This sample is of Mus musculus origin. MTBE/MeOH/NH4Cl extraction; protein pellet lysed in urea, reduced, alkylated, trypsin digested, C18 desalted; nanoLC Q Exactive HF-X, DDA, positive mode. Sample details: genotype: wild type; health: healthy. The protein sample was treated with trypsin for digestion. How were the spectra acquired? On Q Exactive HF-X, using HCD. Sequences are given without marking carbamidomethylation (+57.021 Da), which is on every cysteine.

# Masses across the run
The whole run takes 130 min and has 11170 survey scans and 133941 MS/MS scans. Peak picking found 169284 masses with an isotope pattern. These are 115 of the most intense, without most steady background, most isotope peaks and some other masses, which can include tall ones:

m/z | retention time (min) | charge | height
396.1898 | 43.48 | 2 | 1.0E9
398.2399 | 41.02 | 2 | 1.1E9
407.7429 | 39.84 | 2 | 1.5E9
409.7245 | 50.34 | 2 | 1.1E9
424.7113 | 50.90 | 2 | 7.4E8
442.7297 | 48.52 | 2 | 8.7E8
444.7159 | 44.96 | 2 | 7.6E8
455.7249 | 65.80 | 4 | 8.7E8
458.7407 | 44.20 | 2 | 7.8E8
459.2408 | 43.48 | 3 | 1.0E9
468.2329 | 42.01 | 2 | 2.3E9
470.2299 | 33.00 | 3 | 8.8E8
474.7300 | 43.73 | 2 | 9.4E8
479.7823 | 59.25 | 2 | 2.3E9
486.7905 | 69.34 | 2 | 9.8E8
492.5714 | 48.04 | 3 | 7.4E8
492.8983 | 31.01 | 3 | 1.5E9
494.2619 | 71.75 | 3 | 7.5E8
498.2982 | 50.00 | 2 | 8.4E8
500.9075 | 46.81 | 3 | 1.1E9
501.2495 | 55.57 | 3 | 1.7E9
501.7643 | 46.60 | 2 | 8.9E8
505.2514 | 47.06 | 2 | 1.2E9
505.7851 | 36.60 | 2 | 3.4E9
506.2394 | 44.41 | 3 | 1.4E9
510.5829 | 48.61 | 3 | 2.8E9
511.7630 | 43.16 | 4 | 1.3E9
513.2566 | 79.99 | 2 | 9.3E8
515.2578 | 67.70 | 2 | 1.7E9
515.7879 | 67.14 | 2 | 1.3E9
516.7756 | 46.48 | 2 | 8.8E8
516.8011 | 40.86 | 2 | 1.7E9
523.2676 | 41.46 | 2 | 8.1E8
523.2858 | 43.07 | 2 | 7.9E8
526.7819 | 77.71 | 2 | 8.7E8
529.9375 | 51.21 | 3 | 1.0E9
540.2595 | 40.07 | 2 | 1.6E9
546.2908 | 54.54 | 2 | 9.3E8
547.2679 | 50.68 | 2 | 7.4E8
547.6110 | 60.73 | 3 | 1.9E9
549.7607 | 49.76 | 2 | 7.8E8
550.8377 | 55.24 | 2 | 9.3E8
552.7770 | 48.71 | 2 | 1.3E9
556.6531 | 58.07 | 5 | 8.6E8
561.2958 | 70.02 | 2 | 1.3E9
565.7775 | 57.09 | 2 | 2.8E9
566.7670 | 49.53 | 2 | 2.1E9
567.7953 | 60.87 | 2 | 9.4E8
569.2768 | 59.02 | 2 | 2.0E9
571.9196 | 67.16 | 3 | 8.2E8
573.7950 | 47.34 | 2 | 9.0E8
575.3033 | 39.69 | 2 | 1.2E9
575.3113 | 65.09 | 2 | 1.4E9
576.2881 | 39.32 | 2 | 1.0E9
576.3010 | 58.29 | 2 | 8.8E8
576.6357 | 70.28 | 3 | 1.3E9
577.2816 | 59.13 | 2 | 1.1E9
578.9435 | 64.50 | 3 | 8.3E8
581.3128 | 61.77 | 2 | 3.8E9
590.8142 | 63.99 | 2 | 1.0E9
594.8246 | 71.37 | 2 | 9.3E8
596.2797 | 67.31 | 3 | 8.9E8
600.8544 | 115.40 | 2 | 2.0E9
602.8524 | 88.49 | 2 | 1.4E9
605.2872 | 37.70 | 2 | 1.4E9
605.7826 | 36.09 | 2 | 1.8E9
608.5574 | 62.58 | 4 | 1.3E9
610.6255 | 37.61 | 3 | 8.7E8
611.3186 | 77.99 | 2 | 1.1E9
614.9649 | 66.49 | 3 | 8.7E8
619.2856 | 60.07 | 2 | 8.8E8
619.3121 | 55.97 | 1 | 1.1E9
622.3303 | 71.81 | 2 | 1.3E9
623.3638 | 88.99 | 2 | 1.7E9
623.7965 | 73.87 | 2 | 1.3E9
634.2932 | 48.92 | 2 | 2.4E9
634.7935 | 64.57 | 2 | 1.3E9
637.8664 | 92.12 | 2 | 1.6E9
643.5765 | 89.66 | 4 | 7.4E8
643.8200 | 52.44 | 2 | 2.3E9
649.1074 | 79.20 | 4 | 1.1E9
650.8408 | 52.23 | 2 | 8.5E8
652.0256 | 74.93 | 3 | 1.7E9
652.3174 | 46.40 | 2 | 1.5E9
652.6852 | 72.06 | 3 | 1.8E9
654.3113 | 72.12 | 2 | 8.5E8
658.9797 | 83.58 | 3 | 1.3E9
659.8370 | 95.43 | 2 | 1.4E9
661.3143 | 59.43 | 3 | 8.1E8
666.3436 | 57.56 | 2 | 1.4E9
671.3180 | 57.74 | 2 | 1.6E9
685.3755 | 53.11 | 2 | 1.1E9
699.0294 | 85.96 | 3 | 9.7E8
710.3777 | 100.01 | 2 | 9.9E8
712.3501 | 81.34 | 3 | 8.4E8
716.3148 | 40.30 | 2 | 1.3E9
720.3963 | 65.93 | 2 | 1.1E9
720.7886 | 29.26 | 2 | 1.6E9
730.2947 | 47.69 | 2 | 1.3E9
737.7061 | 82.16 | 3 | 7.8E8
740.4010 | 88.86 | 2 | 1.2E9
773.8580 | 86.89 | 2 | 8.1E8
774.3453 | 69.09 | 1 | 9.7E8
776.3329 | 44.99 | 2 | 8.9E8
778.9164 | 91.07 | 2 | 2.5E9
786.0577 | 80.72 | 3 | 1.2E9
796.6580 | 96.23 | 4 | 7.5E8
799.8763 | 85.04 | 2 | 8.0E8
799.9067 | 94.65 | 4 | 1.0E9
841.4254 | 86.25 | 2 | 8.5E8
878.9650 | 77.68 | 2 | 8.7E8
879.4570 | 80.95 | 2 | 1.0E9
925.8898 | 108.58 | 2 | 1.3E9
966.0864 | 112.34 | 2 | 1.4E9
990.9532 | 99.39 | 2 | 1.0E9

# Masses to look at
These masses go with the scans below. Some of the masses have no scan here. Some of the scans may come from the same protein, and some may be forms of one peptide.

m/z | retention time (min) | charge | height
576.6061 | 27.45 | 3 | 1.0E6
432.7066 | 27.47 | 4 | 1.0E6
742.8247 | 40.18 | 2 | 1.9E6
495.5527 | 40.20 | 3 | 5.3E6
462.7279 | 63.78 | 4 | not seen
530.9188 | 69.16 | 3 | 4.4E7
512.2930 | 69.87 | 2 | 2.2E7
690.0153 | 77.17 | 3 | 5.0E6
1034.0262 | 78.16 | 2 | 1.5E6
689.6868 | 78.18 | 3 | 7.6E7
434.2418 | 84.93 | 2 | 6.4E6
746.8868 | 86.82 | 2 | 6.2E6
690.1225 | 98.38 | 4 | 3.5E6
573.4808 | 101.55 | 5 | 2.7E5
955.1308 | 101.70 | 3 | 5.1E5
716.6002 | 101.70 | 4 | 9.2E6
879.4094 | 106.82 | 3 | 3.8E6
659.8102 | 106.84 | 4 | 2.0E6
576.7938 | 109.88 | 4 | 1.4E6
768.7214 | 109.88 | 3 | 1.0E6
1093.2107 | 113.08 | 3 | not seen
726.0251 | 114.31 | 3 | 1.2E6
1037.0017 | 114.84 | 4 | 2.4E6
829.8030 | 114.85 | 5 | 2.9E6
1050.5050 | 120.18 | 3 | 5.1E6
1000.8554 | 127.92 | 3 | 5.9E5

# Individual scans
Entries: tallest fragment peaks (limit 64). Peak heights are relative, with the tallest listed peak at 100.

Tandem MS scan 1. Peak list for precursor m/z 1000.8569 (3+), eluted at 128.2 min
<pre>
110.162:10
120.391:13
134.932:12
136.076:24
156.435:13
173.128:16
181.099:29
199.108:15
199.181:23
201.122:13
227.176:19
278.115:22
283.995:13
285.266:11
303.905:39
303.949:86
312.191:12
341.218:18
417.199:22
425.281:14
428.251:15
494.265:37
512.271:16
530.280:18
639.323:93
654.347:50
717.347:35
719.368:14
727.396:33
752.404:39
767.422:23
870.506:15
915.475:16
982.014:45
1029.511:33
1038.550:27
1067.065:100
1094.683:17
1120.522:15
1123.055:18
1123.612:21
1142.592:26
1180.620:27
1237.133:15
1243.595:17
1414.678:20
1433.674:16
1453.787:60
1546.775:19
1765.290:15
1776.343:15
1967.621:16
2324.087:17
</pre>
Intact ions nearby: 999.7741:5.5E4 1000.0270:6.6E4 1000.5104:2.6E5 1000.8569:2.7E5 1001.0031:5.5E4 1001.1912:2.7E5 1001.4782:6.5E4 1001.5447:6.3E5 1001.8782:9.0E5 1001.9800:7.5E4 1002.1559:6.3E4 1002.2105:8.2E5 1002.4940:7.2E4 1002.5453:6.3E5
What it could be:
1. ILNSPWM(ox)QVYNALPTLINYLPGSHNK isolated at M+1 [tentative]
2. ILNSP(ox)WMQVYNALPTLINYLPGSHNK isolated at M+1 [speculative]
Same sequence; the site is what is uncertain.
From: Cytochrome P450 2C55 (Cyp2c55, Q9D816)
Identified fragments, taking the likeliest candidate:
639.323: y6
752.404: y7
915.475: y8
1029.511: y9
1142.592: y10
1453.787: y13
727.396: y13++
227.176: b2
341.218: b3
428.251: b4
1433.674: b12
1546.775: b13
199.181: a2
312.191: int LPT
136.076: Imm-Y

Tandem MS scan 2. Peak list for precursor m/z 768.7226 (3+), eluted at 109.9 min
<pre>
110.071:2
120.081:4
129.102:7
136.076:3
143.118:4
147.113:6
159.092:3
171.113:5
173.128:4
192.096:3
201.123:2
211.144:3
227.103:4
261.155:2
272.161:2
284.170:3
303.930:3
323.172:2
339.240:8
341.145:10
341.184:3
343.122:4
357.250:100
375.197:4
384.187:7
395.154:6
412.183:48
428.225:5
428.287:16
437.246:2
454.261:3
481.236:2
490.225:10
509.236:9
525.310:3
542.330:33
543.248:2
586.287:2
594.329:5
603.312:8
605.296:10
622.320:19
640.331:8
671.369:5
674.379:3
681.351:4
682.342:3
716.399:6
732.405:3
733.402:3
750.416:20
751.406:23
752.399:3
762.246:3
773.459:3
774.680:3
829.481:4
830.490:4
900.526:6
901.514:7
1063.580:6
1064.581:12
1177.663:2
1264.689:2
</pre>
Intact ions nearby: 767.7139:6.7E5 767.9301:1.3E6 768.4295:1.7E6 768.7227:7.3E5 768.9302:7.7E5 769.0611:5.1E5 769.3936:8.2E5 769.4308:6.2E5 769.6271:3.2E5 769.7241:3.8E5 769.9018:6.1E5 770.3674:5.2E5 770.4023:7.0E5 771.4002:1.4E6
What it could be:
1. SIEDRIQEEASCLVEELRK [good]
From: Cytochrome P450 2C55 (Cyp2c55, Q9D816)
Identified fragments:
147.113: y1
674.379: y5
773.459: y6
201.123: b2
586.287: b10++
129.102: y1-H2O
173.128: a2

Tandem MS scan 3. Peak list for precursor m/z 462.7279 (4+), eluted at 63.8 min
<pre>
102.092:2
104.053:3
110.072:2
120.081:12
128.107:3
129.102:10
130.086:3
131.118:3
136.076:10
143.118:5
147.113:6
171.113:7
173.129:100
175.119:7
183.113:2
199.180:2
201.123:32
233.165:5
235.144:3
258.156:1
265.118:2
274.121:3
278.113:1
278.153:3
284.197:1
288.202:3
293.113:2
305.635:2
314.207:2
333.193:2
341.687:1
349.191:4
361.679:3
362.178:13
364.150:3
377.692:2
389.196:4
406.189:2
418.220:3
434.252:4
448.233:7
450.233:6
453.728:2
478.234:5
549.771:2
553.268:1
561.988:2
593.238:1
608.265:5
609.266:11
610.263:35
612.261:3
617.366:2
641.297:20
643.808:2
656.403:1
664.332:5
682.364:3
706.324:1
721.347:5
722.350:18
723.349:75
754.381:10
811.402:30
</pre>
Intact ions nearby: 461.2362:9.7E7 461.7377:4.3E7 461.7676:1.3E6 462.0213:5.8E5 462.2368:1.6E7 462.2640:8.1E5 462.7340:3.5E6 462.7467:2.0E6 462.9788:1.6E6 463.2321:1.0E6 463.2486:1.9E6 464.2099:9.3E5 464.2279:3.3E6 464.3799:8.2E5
What it could be:
1. TRMPYTDAMVHEIQR [good]
From: Cytochrome P450 2C55 (Cyp2c55, Q9D816)
Identified fragments:
175.119: y1
682.364: y5
341.687: y5++
549.771: y9++
258.156: b2
389.196: b3
721.347: y12-H2O++
104.053: Imm-M
110.072: Imm-H
136.076: Imm-Y
Probable second peptide in the scan: LGIYEAMK (2+, m/z 462.75): y1 147.113, b2 171.113, y2 278.153, b3 284.197, y3 349.191, y4 478.234, y5 641.297, y6 754.381, y7 811.402

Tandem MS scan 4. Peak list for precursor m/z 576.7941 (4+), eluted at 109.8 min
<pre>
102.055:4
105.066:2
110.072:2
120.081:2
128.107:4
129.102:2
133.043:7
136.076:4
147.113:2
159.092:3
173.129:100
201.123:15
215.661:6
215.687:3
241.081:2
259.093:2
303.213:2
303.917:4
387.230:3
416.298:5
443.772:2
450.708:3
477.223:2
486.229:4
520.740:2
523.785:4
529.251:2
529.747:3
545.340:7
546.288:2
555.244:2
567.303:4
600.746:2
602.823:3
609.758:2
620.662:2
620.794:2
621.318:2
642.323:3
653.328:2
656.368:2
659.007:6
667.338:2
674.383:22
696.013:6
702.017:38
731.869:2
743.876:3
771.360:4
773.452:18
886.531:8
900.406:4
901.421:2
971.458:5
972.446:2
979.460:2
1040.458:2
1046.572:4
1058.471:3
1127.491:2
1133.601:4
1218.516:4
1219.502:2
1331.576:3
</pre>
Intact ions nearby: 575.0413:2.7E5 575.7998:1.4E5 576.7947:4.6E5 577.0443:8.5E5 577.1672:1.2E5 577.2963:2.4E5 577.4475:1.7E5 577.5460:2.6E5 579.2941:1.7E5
Same neutral mass as scan 2, at another charge and at about the same time. Recurring here: scan 2's b2, y1, y5 and y6.
What it could be:
1. SIEDRIQEEASCLVEELRK [firm]
From: Cytochrome P450 2C55 (Cyp2c55, Q9D816)
Identified fragments:
147.113: y1
303.213: y2
416.298: y3
545.340: y4
674.383: y5
773.452: y6
387.230: y6++
886.531: y7
443.772: y7++
1046.572: y8
523.785: y8++
1133.601: y9
567.303: y9++
602.823: y10++
667.338: y11++
731.869: y12++
620.662: y15+++
659.007: y16+++
702.017: y17+++
201.123: b2
129.102: y1-H2O
656.368: y5-H2O
620.794: b11-H2O++
173.129: a2
241.081: int EE-H2O
259.093: int EE
102.055: Imm-E
133.043: Imm-C(cam)

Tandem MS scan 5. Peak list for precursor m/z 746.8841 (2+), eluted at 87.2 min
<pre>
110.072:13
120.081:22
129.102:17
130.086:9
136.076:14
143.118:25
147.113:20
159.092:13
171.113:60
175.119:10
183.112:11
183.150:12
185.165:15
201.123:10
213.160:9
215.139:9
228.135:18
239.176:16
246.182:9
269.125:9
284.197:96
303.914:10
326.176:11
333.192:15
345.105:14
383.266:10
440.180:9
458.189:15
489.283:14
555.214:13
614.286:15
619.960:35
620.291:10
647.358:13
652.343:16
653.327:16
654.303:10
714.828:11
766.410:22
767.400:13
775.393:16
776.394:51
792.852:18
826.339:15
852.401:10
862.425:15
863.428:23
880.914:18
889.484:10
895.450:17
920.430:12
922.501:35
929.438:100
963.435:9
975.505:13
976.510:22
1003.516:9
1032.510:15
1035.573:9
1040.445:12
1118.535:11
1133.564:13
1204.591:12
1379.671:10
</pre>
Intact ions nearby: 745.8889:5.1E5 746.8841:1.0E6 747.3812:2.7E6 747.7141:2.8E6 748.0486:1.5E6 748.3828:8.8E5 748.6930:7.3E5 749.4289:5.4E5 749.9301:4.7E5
What it could be:
1. INN(deam)DLGVIFSNGTK [good]
2. IN(deam)NDLGVIFSNGTK [speculative]
Same sequence; the site is what is uncertain.
From: Cytochrome P450 2C55 (Cyp2c55, Q9D816)
Identified fragments, taking the likeliest candidate:
147.113: y1
653.327: y6
766.410: y7
922.501: y9
1379.671: y13
228.135: b2
458.189: b4
129.102: y1-H2O
130.086: y1-NH3
440.180: b4-H2O
120.081: Imm-F

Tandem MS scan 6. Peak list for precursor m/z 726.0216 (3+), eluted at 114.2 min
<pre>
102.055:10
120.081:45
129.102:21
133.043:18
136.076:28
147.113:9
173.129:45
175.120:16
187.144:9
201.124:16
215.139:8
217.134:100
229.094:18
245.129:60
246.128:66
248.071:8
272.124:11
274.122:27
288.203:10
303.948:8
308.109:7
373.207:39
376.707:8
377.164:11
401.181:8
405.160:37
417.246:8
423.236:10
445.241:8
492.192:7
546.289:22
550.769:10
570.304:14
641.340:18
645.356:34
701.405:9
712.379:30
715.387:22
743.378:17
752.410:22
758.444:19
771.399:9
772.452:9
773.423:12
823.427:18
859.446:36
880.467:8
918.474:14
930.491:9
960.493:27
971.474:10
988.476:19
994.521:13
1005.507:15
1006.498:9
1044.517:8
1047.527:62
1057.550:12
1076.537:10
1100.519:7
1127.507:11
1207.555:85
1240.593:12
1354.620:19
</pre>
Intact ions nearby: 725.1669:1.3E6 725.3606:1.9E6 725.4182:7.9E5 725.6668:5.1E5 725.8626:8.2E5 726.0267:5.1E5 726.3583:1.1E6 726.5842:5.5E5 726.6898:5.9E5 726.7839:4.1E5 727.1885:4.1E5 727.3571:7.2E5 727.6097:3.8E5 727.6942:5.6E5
Compared with scan 2, the neutral mass is about 128.10 Da lighter. The peaks in common include scan 2's b2. Shifted by that mass: scan 2's y5 to 546.289 (y4 here), y6 to 645.356 (y5 here).
What it could be:
1. SIEDRIQEEASCLVEELR [firm]
From: Cytochrome P450 2C55 (Cyp2c55, Q9D816)
Identified fragments:
175.120: y1
288.203: y2
417.246: y3
546.289: y4
645.356: y5
758.444: y6
918.474: y7
1005.507: y8
1076.537: y9
988.476: y16++
201.124: b2
971.474: b8
1100.519: b9
550.769: b9++
1240.593: b11-H2O
173.129: a2
401.181: int EDR
102.055: Imm-E
133.043: Imm-C(cam)

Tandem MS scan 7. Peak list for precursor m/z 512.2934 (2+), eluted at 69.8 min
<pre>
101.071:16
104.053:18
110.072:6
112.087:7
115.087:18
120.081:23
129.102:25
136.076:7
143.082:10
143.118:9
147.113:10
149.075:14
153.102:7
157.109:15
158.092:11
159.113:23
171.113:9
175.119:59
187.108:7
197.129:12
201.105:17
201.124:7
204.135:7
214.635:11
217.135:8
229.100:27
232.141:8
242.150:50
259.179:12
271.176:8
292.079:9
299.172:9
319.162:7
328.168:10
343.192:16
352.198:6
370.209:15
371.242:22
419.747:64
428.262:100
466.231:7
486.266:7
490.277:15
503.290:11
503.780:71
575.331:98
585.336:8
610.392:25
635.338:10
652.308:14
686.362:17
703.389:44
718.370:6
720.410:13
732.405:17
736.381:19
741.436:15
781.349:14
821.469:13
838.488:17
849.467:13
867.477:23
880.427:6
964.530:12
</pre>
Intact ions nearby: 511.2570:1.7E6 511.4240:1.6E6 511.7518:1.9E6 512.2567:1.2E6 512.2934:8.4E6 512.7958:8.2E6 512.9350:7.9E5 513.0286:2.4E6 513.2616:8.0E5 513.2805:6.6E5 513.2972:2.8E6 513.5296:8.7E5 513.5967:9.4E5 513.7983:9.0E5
What it could be:
1. RFSLMTLR [tentative]
2. RFSIMTLR [tentative]
Leucine and isoleucine cannot be told apart here.
From: Cytochrome P450 2C55 (Cyp2c55, Q9D816) (or a close relative)
Identified fragments, taking the likeliest candidate:
175.119: y1
720.410: y6
867.477: y7
635.338: b5
736.381: b6
849.467: b7
157.109: y1-H2O
158.092: y1-NH3
271.176: y2-NH3
371.242: y3-H2O
703.389: y6-NH3
352.198: y6-NH3++
718.370: b6-H2O
821.469: a7
503.290: parent-H2O++
503.780: parent-NH3++
104.053: Imm-M
112.087: Imm-R-NH3
120.081: Imm-F
Probable second peptide in the scan: AAVEWFDGK (2+, m/z 511.75): b2 143.082, y1 147.113, y2 204.135, b3 242.150, y3 319.162, y4 466.231, y5 652.308, y6 781.349, y7 880.427

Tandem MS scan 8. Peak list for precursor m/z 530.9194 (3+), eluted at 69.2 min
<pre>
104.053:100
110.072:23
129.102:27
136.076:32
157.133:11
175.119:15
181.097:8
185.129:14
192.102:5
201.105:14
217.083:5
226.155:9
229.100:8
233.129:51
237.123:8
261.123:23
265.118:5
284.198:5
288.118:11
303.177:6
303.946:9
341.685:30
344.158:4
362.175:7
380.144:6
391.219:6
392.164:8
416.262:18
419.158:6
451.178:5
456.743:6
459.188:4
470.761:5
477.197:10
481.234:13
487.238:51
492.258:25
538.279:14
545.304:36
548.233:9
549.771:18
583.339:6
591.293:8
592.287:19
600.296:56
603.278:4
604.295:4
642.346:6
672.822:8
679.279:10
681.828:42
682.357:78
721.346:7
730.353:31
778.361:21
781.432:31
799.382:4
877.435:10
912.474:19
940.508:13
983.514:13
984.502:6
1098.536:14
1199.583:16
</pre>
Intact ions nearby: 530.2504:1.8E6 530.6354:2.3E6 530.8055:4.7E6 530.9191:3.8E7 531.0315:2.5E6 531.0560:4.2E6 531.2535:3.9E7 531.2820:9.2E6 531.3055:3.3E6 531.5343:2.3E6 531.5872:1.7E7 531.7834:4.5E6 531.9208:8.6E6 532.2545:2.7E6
Against scan 3, this peptide measures about 257.15 Da lighter. The peaks in common include that scan's y1, y5, y5++ and y9++.
What it could be:
1. MPYTDAMVHEIQR [firm]
From: Cytochrome P450 2C55 (Cyp2c55, Q9D816)
Identified fragments:
175.119: y1
303.177: y2
416.262: y3
545.304: y4
682.357: y5
341.685: y5++
781.432: y6
391.219: y6++
912.474: y7
456.743: y7++
983.514: y8
492.258: y8++
1098.536: y9
549.771: y9++
1199.583: y10
600.296: y10++
681.828: y11++
730.353: y12++
487.238: y12+++
229.100: b2
392.164: b3
679.279: b6
591.293: y10-H2O++
672.822: y11-H2O++
721.346: y12-H2O++
201.105: a2
217.083: int TD
233.129: int PY-CO
237.123: int YT-CO
261.123: int PY
265.118: int YT
288.118: int TDA
380.144: int YTD
419.158: int TDAM
477.197: int PYTD
548.233: int PYTDA
104.053: Imm-M
110.072: Imm-H
136.076: Imm-Y

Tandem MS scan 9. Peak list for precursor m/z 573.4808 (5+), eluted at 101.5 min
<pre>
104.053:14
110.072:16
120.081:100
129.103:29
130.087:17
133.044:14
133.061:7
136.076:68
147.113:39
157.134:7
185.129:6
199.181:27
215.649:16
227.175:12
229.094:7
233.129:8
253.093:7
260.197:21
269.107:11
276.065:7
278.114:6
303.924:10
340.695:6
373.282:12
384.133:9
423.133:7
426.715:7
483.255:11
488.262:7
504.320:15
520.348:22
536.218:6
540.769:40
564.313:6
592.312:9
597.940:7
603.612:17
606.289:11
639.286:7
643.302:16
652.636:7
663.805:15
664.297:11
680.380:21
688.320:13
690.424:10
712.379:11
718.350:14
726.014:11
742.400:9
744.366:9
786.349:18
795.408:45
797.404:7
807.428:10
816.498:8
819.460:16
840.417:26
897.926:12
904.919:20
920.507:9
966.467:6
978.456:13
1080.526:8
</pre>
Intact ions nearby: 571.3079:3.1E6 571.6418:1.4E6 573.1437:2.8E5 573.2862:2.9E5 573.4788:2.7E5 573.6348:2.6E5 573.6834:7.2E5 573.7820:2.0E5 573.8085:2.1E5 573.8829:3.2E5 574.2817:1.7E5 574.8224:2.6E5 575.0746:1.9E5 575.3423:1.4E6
What it could be:
1. VKEHQETLDMDNPRDFIDCFLIK [firm]
From: Cytochrome P450 2C55 (Cyp2c55, Q9D816)
Identified fragments:
147.113: y1
260.197: y2
373.282: y3
520.348: y4
680.380: y5
340.695: y5++
795.408: y6
712.379: y11++
426.715: b7++
483.255: b8++
1080.526: b9
540.769: b9++
606.289: b10++
663.805: b11++
904.919: b15++
603.612: b15+++
978.456: b16++
652.636: b16+++
129.103: y1-H2O
130.087: y1-NH3
199.181: int LI-CO
227.175: int LI
276.065: int DC
423.133: int DCF
536.218: int FIDC
744.366: int PRDFID
104.053: Imm-M
110.072: Imm-H
120.081: Imm-F
133.044: Imm-C(cam)

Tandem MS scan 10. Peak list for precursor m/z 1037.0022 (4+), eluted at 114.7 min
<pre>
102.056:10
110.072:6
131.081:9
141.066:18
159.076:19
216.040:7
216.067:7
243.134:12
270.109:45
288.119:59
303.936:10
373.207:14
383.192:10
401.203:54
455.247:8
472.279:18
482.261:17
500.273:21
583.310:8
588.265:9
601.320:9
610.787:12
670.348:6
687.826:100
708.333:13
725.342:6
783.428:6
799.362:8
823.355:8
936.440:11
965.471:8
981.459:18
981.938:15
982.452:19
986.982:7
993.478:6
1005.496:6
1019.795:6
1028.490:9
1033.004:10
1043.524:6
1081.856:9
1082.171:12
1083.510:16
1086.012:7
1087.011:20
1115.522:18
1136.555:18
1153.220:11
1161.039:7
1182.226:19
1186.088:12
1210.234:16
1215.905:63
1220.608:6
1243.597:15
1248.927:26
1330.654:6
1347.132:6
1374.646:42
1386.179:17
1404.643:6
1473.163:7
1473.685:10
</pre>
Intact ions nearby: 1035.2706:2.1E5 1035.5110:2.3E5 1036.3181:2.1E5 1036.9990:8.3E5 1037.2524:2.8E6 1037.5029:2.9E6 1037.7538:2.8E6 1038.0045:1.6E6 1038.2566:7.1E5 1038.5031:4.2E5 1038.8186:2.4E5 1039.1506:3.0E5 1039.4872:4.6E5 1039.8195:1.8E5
What it could be:
1. GTELVTSLTSVLHDDKEFPNPEVFDPGHFLDENGNFK [good]
From: Cytochrome P450 2C55 (Cyp2c55, Q9D816)
Identified fragments:
708.333: y6
823.355: y7
936.440: y8
1083.510: y9
610.787: y10++
1374.646: y12
687.826: y12++
981.459: y17++
1087.011: y19++
1019.795: y26+++
1081.856: y28+++
1115.522: y29+++
1153.220: y30+++
1182.226: y31+++
1215.905: y32+++
1248.927: y33+++
159.076: b2
288.119: b3
401.203: b4
500.273: b5
601.320: b6
986.982: b18++
1386.179: b25++
141.066: b2-H2O
270.109: b3-H2O
383.192: b4-H2O
482.261: b5-H2O
583.310: b6-H2O
670.348: b7-H2O
783.428: b8-H2O
131.081: a2
373.207: a4
472.279: a5
243.134: int EL
588.265: int PEVFD
102.056: Imm-E
110.072: Imm-H

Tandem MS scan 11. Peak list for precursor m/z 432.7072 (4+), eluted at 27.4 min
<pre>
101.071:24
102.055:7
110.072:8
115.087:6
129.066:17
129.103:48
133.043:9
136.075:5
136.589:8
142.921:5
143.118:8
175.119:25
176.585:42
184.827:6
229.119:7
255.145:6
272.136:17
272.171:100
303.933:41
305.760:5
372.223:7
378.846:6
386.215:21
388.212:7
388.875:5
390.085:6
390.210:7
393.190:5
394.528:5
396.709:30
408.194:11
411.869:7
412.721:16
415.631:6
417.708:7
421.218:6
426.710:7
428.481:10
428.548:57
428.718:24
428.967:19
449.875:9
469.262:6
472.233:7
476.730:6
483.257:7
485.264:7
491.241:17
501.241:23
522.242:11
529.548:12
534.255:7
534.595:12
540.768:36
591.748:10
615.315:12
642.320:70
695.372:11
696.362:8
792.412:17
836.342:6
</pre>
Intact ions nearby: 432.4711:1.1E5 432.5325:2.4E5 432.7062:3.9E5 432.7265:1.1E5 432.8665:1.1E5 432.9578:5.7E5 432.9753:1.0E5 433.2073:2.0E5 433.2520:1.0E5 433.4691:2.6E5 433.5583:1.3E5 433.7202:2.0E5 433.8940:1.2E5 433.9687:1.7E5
Against scan 9, this peptide measures about 1135.57 Da lighter. Shared peaks include that scan's b7++, b8++ and b9++.
What it could be:
1. VKEHQETLDM(ox)DNPR [firm]
From: Cytochrome P450 2C55 (Cyp2c55, Q9D816)
Identified fragments:
175.119: y1
272.171: y2
136.589: y2++
386.215: y3
501.241: y4
426.710: b7++
483.257: b8++
540.768: b9++
255.145: y2-NH3
417.708: b7-H2O++
101.071: Imm-Q
102.055: Imm-E
110.072: Imm-H

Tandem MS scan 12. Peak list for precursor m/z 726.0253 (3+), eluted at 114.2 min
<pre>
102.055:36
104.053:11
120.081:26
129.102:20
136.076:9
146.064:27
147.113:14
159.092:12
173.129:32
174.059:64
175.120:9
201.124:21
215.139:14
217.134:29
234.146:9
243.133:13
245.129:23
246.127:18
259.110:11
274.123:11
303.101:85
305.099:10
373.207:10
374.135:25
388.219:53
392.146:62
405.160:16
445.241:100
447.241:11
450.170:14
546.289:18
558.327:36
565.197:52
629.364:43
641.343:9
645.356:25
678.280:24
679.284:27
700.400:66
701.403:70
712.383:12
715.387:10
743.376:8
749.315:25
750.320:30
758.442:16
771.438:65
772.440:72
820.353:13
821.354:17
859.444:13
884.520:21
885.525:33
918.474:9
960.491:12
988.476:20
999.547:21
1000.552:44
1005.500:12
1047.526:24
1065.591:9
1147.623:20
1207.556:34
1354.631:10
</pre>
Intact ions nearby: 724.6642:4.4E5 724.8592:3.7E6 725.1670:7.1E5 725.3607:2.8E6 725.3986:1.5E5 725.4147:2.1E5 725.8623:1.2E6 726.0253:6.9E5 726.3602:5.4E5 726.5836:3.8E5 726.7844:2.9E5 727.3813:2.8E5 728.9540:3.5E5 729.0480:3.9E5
The same precursor as scan 6 and at about the same time. Recurring here: that scan's b2, y1, y4, y5, y6, y7, y8 and y16++.
What it could be:
1. SIEDRIQEEASCLVEELR [good]
From: Cytochrome P450 2C55 (Cyp2c55, Q9D816)
Identified fragments:
175.120: y1
546.289: y4
645.356: y5
758.442: y6
918.474: y7
1005.500: y8
988.476: y16++
201.124: b2
173.129: a2
102.055: Imm-E

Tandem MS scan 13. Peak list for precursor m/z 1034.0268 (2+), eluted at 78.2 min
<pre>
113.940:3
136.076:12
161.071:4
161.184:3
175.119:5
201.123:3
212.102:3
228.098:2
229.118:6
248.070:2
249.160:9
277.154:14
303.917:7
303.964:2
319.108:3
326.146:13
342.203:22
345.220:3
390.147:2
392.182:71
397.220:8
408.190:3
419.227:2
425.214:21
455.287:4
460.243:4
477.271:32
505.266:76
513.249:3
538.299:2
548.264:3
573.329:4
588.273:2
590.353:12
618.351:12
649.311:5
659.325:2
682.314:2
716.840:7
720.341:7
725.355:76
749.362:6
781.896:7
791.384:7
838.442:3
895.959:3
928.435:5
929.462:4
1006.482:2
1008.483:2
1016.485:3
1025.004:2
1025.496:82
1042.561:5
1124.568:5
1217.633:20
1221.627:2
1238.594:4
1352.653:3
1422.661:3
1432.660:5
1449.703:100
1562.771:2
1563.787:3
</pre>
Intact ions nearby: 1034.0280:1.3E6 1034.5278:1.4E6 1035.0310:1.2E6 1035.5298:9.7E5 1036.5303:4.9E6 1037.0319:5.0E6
What it could be:
1. YIDLIPNNVPHAATCNVR [firm]
From: Cytochrome P450 2C55 (Cyp2c55, Q9D816)
Identified fragments:
175.119: y1
548.264: y4
649.311: y5
720.341: y6
791.384: y7
928.435: y8
1025.496: y9
513.249: y9++
1124.568: y10
1238.594: y11
1352.653: y12
1449.703: y13
725.355: y13++
1562.771: y14
781.896: y14++
838.442: y15++
895.959: y16++
277.154: b2
392.182: b3
505.266: b4
618.351: b5
1042.561: b9
1008.483: y9-NH3
1432.660: y13-NH3
716.840: y13-NH3++
249.160: a2
477.271: a4
590.353: a5
201.123: int ID-CO
212.102: int PN
229.118: int ID
326.146: int PNN
342.203: int IDL
425.214: int PNNV
455.287: int IDLI
659.325: int PNNVPH
136.076: Imm-Y
1563.787: y14 M+1

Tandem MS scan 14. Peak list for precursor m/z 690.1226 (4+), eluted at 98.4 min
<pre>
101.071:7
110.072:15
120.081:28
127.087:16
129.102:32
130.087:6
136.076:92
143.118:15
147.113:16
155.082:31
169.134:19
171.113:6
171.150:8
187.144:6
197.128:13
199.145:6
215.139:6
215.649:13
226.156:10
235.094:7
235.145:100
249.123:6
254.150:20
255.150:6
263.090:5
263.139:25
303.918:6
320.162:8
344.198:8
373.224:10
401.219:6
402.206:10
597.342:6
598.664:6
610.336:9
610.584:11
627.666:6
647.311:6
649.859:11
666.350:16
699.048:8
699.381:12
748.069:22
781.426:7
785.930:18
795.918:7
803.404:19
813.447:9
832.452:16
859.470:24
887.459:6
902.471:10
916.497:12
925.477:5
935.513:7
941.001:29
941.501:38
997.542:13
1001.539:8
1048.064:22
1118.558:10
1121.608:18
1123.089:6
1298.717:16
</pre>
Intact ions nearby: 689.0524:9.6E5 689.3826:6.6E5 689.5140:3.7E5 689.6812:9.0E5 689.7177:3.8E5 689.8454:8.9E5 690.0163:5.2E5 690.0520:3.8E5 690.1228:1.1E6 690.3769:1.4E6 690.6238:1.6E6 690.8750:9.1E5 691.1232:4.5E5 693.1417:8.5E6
What it could be:
1. VYGPVFTLYFGSKPTVVVHGYEAVK [firm]
From: Cytochrome P450 2C55 (Cyp2c55, Q9D816)
Identified fragments:
147.113: y1
666.350: y6
803.404: y7
402.206: y7++
902.471: y8
1001.539: y9
401.219: y11+++
1298.717: y12
649.859: y12++
785.930: y15++
859.470: y16++
941.001: y17++
627.666: y17+++
997.542: y18++
1048.064: y19++
699.048: y19+++
1121.608: y20++
748.069: y20+++
813.447: y22+++
610.336: y22++++
832.452: y23+++
263.139: b2
320.162: b3
129.102: y1-H2O
130.087: y1-NH3
235.145: a2
127.087: int GP-CO
143.118: int AV-CO
155.082: int GP
169.134: int PV-CO
171.113: int AV
171.150: int VV-CO
187.144: int TL-CO
197.128: int PV
199.145: int VV
215.139: int TL
226.156: int KP
249.123: int FT
254.150: int GPV
344.198: int PVF
110.072: Imm-H
120.081: Imm-F
136.076: Imm-Y
610.584: y22++++ M+1
699.381: y19+++ M+1
941.501: y17++ M+1

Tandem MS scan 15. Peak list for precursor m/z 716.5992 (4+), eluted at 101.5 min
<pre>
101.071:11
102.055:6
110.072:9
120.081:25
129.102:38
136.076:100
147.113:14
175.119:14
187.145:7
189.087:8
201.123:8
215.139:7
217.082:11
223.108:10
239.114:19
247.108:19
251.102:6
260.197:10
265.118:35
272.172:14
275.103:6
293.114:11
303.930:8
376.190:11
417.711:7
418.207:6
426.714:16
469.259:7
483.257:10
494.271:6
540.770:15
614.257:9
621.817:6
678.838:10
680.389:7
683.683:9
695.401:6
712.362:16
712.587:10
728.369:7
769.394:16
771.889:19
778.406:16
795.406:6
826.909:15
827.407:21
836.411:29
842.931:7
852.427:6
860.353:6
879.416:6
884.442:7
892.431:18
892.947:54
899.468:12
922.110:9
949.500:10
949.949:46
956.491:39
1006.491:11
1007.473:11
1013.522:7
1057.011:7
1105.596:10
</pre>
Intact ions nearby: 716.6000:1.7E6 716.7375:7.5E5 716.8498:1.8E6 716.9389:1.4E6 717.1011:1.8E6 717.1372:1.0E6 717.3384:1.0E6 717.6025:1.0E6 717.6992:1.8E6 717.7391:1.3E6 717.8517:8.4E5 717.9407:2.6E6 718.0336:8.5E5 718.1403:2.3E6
The same neutral mass as scan 9, at another charge and at about the same time. The peaks in common include that scan's b7++, b8++, b9++, y1, y2, y5 and y6.
What it could be:
1. VKEHQETLDMDNPRDFIDCFLIK [firm]
From: Cytochrome P450 2C55 (Cyp2c55, Q9D816)
Identified fragments:
147.113: y1
260.197: y2
187.145: y3++
680.389: y5
795.406: y6
769.394: y12++
826.909: y13++
892.431: y14++
949.949: y15++
1006.491: y16++
1057.011: y17++
879.416: y21+++
922.110: y22+++
494.271: b4
376.190: b6++
852.427: b7
426.714: b7++
483.257: b8++
540.770: b9++
129.102: y1-H2O
417.711: b7-H2O++
418.207: b7-NH3++
101.071: Imm-Q
102.055: Imm-E
110.072: Imm-H
120.081: Imm-F
827.407: y13++ M+1

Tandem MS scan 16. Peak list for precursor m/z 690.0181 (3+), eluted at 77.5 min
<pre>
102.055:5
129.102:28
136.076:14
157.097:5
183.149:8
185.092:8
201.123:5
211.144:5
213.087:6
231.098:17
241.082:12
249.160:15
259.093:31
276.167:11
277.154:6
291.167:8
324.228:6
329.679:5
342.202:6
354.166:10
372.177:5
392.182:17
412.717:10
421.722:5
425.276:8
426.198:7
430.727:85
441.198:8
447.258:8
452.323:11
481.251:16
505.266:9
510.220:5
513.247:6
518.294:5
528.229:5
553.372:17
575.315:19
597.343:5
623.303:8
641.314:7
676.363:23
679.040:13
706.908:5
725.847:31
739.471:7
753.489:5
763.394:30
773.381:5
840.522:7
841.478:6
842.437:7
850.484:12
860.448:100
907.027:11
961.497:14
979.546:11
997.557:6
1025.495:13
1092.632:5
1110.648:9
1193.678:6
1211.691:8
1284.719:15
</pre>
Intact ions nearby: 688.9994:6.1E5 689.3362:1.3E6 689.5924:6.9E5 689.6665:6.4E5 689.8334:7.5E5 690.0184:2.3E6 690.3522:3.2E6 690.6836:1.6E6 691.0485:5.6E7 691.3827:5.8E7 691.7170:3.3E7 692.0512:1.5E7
What it could be:
1. YIDLIPNN(deam)VPHAATCNVR [speculative]
2. YIDLIPN(deam)NVPHAATCNVR [speculative]
Same sequence; the site is what is uncertain.
From: Cytochrome P450 2C55 (Cyp2c55, Q9D816), if the peptide is right
Identified fragments, taking the likeliest candidate:
1025.495: y9
513.247: y9++
725.847: y13++
277.154: b2
392.182: b3
505.266: b4
249.160: a2
136.076: Imm-Y

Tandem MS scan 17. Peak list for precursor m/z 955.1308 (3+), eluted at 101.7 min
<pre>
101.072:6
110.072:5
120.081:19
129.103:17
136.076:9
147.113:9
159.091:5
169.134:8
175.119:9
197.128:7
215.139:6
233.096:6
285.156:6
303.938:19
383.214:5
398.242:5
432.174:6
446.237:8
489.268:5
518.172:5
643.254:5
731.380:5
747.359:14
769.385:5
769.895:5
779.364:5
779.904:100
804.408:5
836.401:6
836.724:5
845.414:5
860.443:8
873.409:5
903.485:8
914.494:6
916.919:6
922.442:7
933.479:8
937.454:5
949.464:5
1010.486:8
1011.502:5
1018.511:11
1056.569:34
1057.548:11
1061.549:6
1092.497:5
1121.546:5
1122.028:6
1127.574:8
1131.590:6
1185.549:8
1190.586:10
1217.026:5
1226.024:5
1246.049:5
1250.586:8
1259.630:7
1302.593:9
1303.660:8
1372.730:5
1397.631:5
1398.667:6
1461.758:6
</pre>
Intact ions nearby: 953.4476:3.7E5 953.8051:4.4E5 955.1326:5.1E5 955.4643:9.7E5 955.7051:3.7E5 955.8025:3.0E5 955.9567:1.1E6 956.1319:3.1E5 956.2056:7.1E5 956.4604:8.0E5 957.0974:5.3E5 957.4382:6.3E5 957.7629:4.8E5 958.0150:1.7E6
What it could be:
1. VKEHQETLDMDNPRDFIDCFLIK [good]
From: Cytochrome P450 2C55 (Cyp2c55, Q9D816)
Identified fragments:
147.113: y1
769.385: y12++
1121.546: y18++
1185.549: y19++
1092.497: b18++
1246.049: b20++
1302.593: b21++
129.103: y1-H2O
446.237: y7-NH3++
949.464: parent-NH3+++
101.072: Imm-Q
110.072: Imm-H
120.081: Imm-F

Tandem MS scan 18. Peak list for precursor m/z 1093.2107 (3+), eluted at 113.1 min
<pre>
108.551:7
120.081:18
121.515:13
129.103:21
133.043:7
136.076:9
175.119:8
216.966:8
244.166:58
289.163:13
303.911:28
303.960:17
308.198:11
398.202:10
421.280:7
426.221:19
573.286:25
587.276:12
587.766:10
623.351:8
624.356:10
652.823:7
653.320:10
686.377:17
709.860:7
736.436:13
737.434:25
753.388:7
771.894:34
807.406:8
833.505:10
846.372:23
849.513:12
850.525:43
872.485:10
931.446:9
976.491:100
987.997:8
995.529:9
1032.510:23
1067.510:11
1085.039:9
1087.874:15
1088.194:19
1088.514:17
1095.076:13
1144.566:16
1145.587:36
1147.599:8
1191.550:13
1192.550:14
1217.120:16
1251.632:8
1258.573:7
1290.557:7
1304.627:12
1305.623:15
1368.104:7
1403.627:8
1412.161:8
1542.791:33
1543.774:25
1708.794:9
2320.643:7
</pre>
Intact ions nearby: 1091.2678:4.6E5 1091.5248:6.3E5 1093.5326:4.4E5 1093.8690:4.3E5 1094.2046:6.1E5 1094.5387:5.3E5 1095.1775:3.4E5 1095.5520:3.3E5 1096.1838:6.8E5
What it could be:
1. KANGSLCDPTFILSCAPSNVICSVIFHNR [good]
From: Cytochrome P450 2C55 (Cyp2c55, Q9D816)
Identified fragments:
175.119: y1
289.163: y2
426.221: y3
573.286: y4
686.377: y5
872.485: y7
1032.510: y8
1145.587: y9
1542.791: y13
771.894: y13++
807.406: y14++
846.372: b8
1191.550: b11
1304.627: b12
652.823: b12++
587.276: b11-H2O++
587.766: b11-NH3++
398.202: int PSNV
120.081: Imm-F
133.043: Imm-C(cam)
653.320: b12++ M+1
1192.550: b11 M+1
1305.623: b12 M+1

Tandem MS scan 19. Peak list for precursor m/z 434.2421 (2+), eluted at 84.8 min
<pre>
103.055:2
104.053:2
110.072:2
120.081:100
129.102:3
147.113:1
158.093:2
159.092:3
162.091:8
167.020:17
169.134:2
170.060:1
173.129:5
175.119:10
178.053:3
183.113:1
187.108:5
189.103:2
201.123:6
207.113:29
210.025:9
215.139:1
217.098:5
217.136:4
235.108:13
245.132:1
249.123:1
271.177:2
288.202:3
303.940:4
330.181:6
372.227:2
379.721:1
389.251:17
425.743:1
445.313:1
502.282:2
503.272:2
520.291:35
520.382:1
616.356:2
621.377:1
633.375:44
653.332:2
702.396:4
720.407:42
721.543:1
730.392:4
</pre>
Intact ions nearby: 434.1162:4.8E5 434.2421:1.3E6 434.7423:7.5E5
What it could be:
1. FSLMTLR [tentative]
2. FSIMTLR [tentative]
Leucine and isoleucine cannot be told apart here.
From: Cytochrome P450 2C55 (Cyp2c55, Q9D816) (or a close relative)
Identified fragments, taking the likeliest candidate:
175.119: y1
288.202: y2
389.251: y3
520.291: y4
633.375: y5
720.407: y6
235.108: b2
158.093: y1-NH3
271.177: y2-NH3
372.227: y3-NH3
502.282: y4-H2O
702.396: y6-H2O
217.098: b2-H2O
330.181: b3-H2O
207.113: a2
173.129: int SL-CO
183.113: int SL-H2O
201.123: int SL
215.139: int TL
217.136: int LM-CO
245.132: int LM
104.053: Imm-M
120.081: Imm-F

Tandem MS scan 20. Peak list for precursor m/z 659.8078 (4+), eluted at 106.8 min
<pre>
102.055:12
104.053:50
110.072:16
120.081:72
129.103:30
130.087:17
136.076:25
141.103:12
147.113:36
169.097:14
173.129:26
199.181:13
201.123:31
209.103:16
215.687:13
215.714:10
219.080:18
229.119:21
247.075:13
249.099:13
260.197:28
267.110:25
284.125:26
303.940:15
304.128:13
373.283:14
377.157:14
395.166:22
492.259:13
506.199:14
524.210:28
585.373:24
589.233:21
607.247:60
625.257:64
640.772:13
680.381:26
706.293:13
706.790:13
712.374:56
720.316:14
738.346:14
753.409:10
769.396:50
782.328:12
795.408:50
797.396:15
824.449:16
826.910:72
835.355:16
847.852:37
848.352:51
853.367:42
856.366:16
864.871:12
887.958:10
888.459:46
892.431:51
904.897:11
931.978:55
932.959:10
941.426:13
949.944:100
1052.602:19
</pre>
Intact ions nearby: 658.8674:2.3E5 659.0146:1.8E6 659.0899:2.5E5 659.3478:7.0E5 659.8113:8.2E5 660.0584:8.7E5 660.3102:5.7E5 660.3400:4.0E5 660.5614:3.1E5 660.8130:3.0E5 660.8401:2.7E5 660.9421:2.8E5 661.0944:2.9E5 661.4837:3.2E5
Compared with scan 9, this peptide measures about 227.17 Da lighter. Recurring here: that scan's y1, y2, y3, y5, y6 and y11++. Moved by the same mass, divided by the ion's charge: scan 9's b9 to 853.367 (b7 here), b16++ to 864.871 (b14++ here).
What it could be:
1. EHQETLDMDNPRDFIDCFLIK [firm]
From: Cytochrome P450 2C55 (Cyp2c55, Q9D816)
Identified fragments:
147.113: y1
260.197: y2
373.283: y3
680.381: y5
795.408: y6
712.374: y11++
769.396: y12++
826.910: y13++
892.431: y14++
949.944: y15++
267.110: b2
395.166: b3
524.210: b4
625.257: b5
738.346: b6
853.367: b7
607.247: b10++
864.871: b14++
706.293: b17+++
129.103: y1-H2O
130.087: y1-NH3
941.426: y15-NH3++
249.099: b2-H2O
377.157: b3-H2O
506.199: b4-H2O
304.128: b5-H2O++
835.355: b7-H2O
782.328: b13-H2O++
856.366: b14-NH3++
102.055: a1
201.123: int LD-CO
219.080: int DM-CO
229.119: int LD
247.075: int DM
104.053: Imm-M
110.072: Imm-H
120.081: Imm-F

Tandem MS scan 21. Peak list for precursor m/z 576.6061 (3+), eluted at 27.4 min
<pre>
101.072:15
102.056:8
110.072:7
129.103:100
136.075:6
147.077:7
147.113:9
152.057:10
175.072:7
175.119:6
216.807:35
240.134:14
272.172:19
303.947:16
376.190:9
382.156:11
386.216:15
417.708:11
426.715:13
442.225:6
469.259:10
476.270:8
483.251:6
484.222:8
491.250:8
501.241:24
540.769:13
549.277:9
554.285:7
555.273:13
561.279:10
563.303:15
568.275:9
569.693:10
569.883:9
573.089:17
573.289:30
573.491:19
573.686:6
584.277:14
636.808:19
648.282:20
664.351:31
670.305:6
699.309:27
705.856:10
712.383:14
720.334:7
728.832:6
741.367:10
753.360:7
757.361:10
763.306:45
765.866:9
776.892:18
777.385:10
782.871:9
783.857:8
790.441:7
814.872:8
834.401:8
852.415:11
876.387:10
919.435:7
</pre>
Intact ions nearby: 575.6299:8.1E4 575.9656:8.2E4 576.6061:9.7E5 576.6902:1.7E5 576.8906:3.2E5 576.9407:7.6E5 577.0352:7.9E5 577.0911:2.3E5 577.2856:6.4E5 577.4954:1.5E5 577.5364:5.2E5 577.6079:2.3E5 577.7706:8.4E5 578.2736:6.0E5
The same neutral mass as scan 11, at another charge and at about the same time. Shared peaks include that scan's b7++, b8++, b9++, y1, y2, y3 and y4.
What it could be:
1. VKEHQETLDM(ox)DNPR [firm]
From: Cytochrome P450 2C55 (Cyp2c55, Q9D816)
Identified fragments:
175.119: y1
272.172: y2
386.216: y3
501.241: y4
648.282: y5
763.306: y6
382.156: y6++
876.387: y7
814.872: y13++
376.190: b6++
852.415: b7
426.715: b7++
483.251: b8++
540.769: b9++
728.832: b12++
484.222: y4-NH3
584.277: y5-CH4SO
699.309: y6-CH4SO
782.871: y13-CH4SO++
476.270: b4-H2O
834.401: b7-H2O
417.708: b7-H2O++
555.273: parent-CH4SO+++
101.072: Imm-Q
102.056: Imm-E
110.072: Imm-H

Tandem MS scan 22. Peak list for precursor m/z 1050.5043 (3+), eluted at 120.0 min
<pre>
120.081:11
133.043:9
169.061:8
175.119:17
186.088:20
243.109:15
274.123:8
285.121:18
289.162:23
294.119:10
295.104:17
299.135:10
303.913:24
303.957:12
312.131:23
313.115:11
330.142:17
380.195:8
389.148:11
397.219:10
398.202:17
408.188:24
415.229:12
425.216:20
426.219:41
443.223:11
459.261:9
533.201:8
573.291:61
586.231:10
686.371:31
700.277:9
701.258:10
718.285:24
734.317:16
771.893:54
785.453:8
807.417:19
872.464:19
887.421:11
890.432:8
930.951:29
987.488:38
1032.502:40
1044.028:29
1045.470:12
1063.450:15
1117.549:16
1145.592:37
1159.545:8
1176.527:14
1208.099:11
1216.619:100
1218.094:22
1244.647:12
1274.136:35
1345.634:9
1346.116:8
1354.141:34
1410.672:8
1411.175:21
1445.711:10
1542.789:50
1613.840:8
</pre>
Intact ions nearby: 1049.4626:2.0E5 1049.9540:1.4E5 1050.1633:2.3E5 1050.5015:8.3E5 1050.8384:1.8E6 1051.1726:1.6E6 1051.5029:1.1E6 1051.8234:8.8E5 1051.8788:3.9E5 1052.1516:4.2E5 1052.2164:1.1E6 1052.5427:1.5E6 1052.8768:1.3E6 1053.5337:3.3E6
Compared with scan 18, the neutral mass is about 128.12 Da lighter. The peaks in common include scan 18's y4, y5, y7, y8, y9, y13, y13++ and y14++. Moved by the same mass: that scan's b11 to 1063.450 (b10 here), b12 to 1176.527 (b11 here).
What it could be:
1. ANGSLCDPTFILSCAPSNVICSVIFHNR [firm]
From: Cytochrome P450 2C55 (Cyp2c55, Q9D816)
Identified fragments:
175.119: y1
289.162: y2
426.219: y3
573.291: y4
686.371: y5
785.453: y6
872.464: y7
1032.502: y8
1145.592: y9
1244.647: y10
1445.711: y12
1542.789: y13
771.893: y13++
1613.840: y14
807.417: y14++
887.421: y15++
930.951: y16++
987.488: y17++
1044.028: y18++
1117.549: y19++
1216.619: y21++
1274.136: y22++
1354.141: y23++
1410.672: y24++
186.088: b2
243.109: b3
330.142: b4
443.223: b5
718.285: b7
1063.450: b10
1176.527: b11
1208.099: y21-NH3++
1345.634: y23-NH3++
169.061: b2-NH3
312.131: b4-H2O
313.115: b4-NH3
425.216: b5-H2O
586.231: b6-NH3
700.277: b7-H2O
701.258: b7-NH3
415.229: a5
274.123: int LC
299.135: int PSN
389.148: int LCD
398.202: int PSNV
459.261: int PTFI
120.081: Imm-F
133.043: Imm-C(cam)
1411.175: y24++ M+1

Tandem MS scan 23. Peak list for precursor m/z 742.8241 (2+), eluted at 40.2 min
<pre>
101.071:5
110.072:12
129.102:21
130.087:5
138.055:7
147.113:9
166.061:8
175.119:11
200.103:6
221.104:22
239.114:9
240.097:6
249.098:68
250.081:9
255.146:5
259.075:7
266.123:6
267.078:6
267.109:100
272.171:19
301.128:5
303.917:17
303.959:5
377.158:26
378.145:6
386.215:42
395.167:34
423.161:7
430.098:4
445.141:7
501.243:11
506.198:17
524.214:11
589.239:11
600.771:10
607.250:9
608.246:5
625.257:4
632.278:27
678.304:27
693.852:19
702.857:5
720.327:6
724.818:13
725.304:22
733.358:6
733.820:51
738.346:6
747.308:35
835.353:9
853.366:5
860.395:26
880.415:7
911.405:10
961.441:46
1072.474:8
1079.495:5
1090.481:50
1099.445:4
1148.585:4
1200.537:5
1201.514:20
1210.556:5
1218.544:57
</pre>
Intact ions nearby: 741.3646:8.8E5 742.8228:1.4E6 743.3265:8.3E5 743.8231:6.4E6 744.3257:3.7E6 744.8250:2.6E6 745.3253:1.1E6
Compared with scan 20, this peptide measures about 1151.57 Da lighter. Shared peaks include that scan's b2, b3, b4, b5, b6, b7 and b10++.
What it could be:
1. EHQETLDMDNPR [firm]
From: Cytochrome P450 2C55 (Cyp2c55, Q9D816)
Identified fragments:
175.119: y1
272.171: y2
386.215: y3
501.243: y4
632.278: y5
747.308: y6
860.395: y7
961.441: y8
1090.481: y9
1218.544: y10
678.304: y11++
267.109: b2
395.167: b3
524.214: b4
625.257: b5
738.346: b6
853.366: b7
1099.445: b9
607.250: b10++
255.146: y2-NH3
1072.474: y9-H2O
1200.537: y10-H2O
1201.514: y10-NH3
600.771: y10-H2O++
249.098: b2-H2O
377.158: b3-H2O
378.145: b3-NH3
506.198: b4-H2O
720.327: b6-H2O
835.353: b7-H2O
239.114: a2
733.820: parent-H2O++
266.123: int HQ
101.071: Imm-Q
110.072: Imm-H

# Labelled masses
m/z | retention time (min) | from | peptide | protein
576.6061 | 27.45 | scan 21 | VKEHQETLDM(ox)DNPR | Cyp2c55
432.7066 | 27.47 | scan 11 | VKEHQETLDM(ox)DNPR | Cyp2c55
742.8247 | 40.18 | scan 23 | EHQETLDMDNPR | Cyp2c55
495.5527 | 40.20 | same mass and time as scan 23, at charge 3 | EHQETLDMDNPR | Cyp2c55
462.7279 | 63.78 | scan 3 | TRMPYTDAMVHEIQR | Cyp2c55
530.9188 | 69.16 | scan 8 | MPYTDAMVHEIQR | Cyp2c55
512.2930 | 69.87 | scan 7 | RFSLMTLR (I or L uncertain) | Cyp2c55 (or a close relative)
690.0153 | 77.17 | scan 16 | YIDLIPNN(deam)VPHAATCNVR (only a guess) | Cyp2c55, if the peptide is right
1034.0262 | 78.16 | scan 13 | YIDLIPNNVPHAATCNVR | Cyp2c55
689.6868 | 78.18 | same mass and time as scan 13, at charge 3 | YIDLIPNNVPHAATCNVR | Cyp2c55
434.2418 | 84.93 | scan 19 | FSLMTLR (I or L uncertain) | Cyp2c55 (or a close relative)
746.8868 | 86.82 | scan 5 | INN(deam)DLGVIFSNGTK (site uncertain) | Cyp2c55
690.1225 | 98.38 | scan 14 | VYGPVFTLYFGSKPTVVVHGYEAVK | Cyp2c55
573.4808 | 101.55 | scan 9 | VKEHQETLDMDNPRDFIDCFLIK | Cyp2c55
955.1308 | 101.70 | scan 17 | VKEHQETLDMDNPRDFIDCFLIK | Cyp2c55
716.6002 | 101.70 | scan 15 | VKEHQETLDMDNPRDFIDCFLIK | Cyp2c55
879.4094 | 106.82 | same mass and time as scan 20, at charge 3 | EHQETLDMDNPRDFIDCFLIK | Cyp2c55
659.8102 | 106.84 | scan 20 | EHQETLDMDNPRDFIDCFLIK | Cyp2c55
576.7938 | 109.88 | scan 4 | SIEDRIQEEASCLVEELRK | Cyp2c55
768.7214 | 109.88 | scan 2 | SIEDRIQEEASCLVEELRK | Cyp2c55
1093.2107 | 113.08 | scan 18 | KANGSLCDPTFILSCAPSNVICSVIFHNR | Cyp2c55
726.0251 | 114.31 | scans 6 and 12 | SIEDRIQEEASCLVEELR | Cyp2c55
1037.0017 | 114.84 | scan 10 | GTELVTSLTSVLHDDKEFPNPEVFDPGHFLDENGNFK | Cyp2c55
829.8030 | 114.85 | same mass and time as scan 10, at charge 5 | GTELVTSLTSVLHDDKEFPNPEVFDPGHFLDENGNFK | Cyp2c55
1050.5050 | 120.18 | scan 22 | ANGSLCDPTFILSCAPSNVICSVIFHNR | Cyp2c55
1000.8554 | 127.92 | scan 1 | ILNSPWM(ox)QVYNALPTLINYLPGSHNK isolated at M+1 (site uncertain) | Cyp2c55

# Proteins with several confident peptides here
- Scans 1, 2, 3, 4, 5, 6, 7, 8, 9, 10, 11, 12, 13, 14, 15, 17, 18, 19, 20, 21, 22 and 23: 17 peptides of Cytochrome P450 2C55 (Cyp2c55, Q9D816). These scans cover residues 60-84, 106-119, 125-132, 140-186, 207-232, 248-270, 343-375 and 384-420 of its 490 residues. 2 of the peptides could also come from a close relative. Scan 16 may belong here too.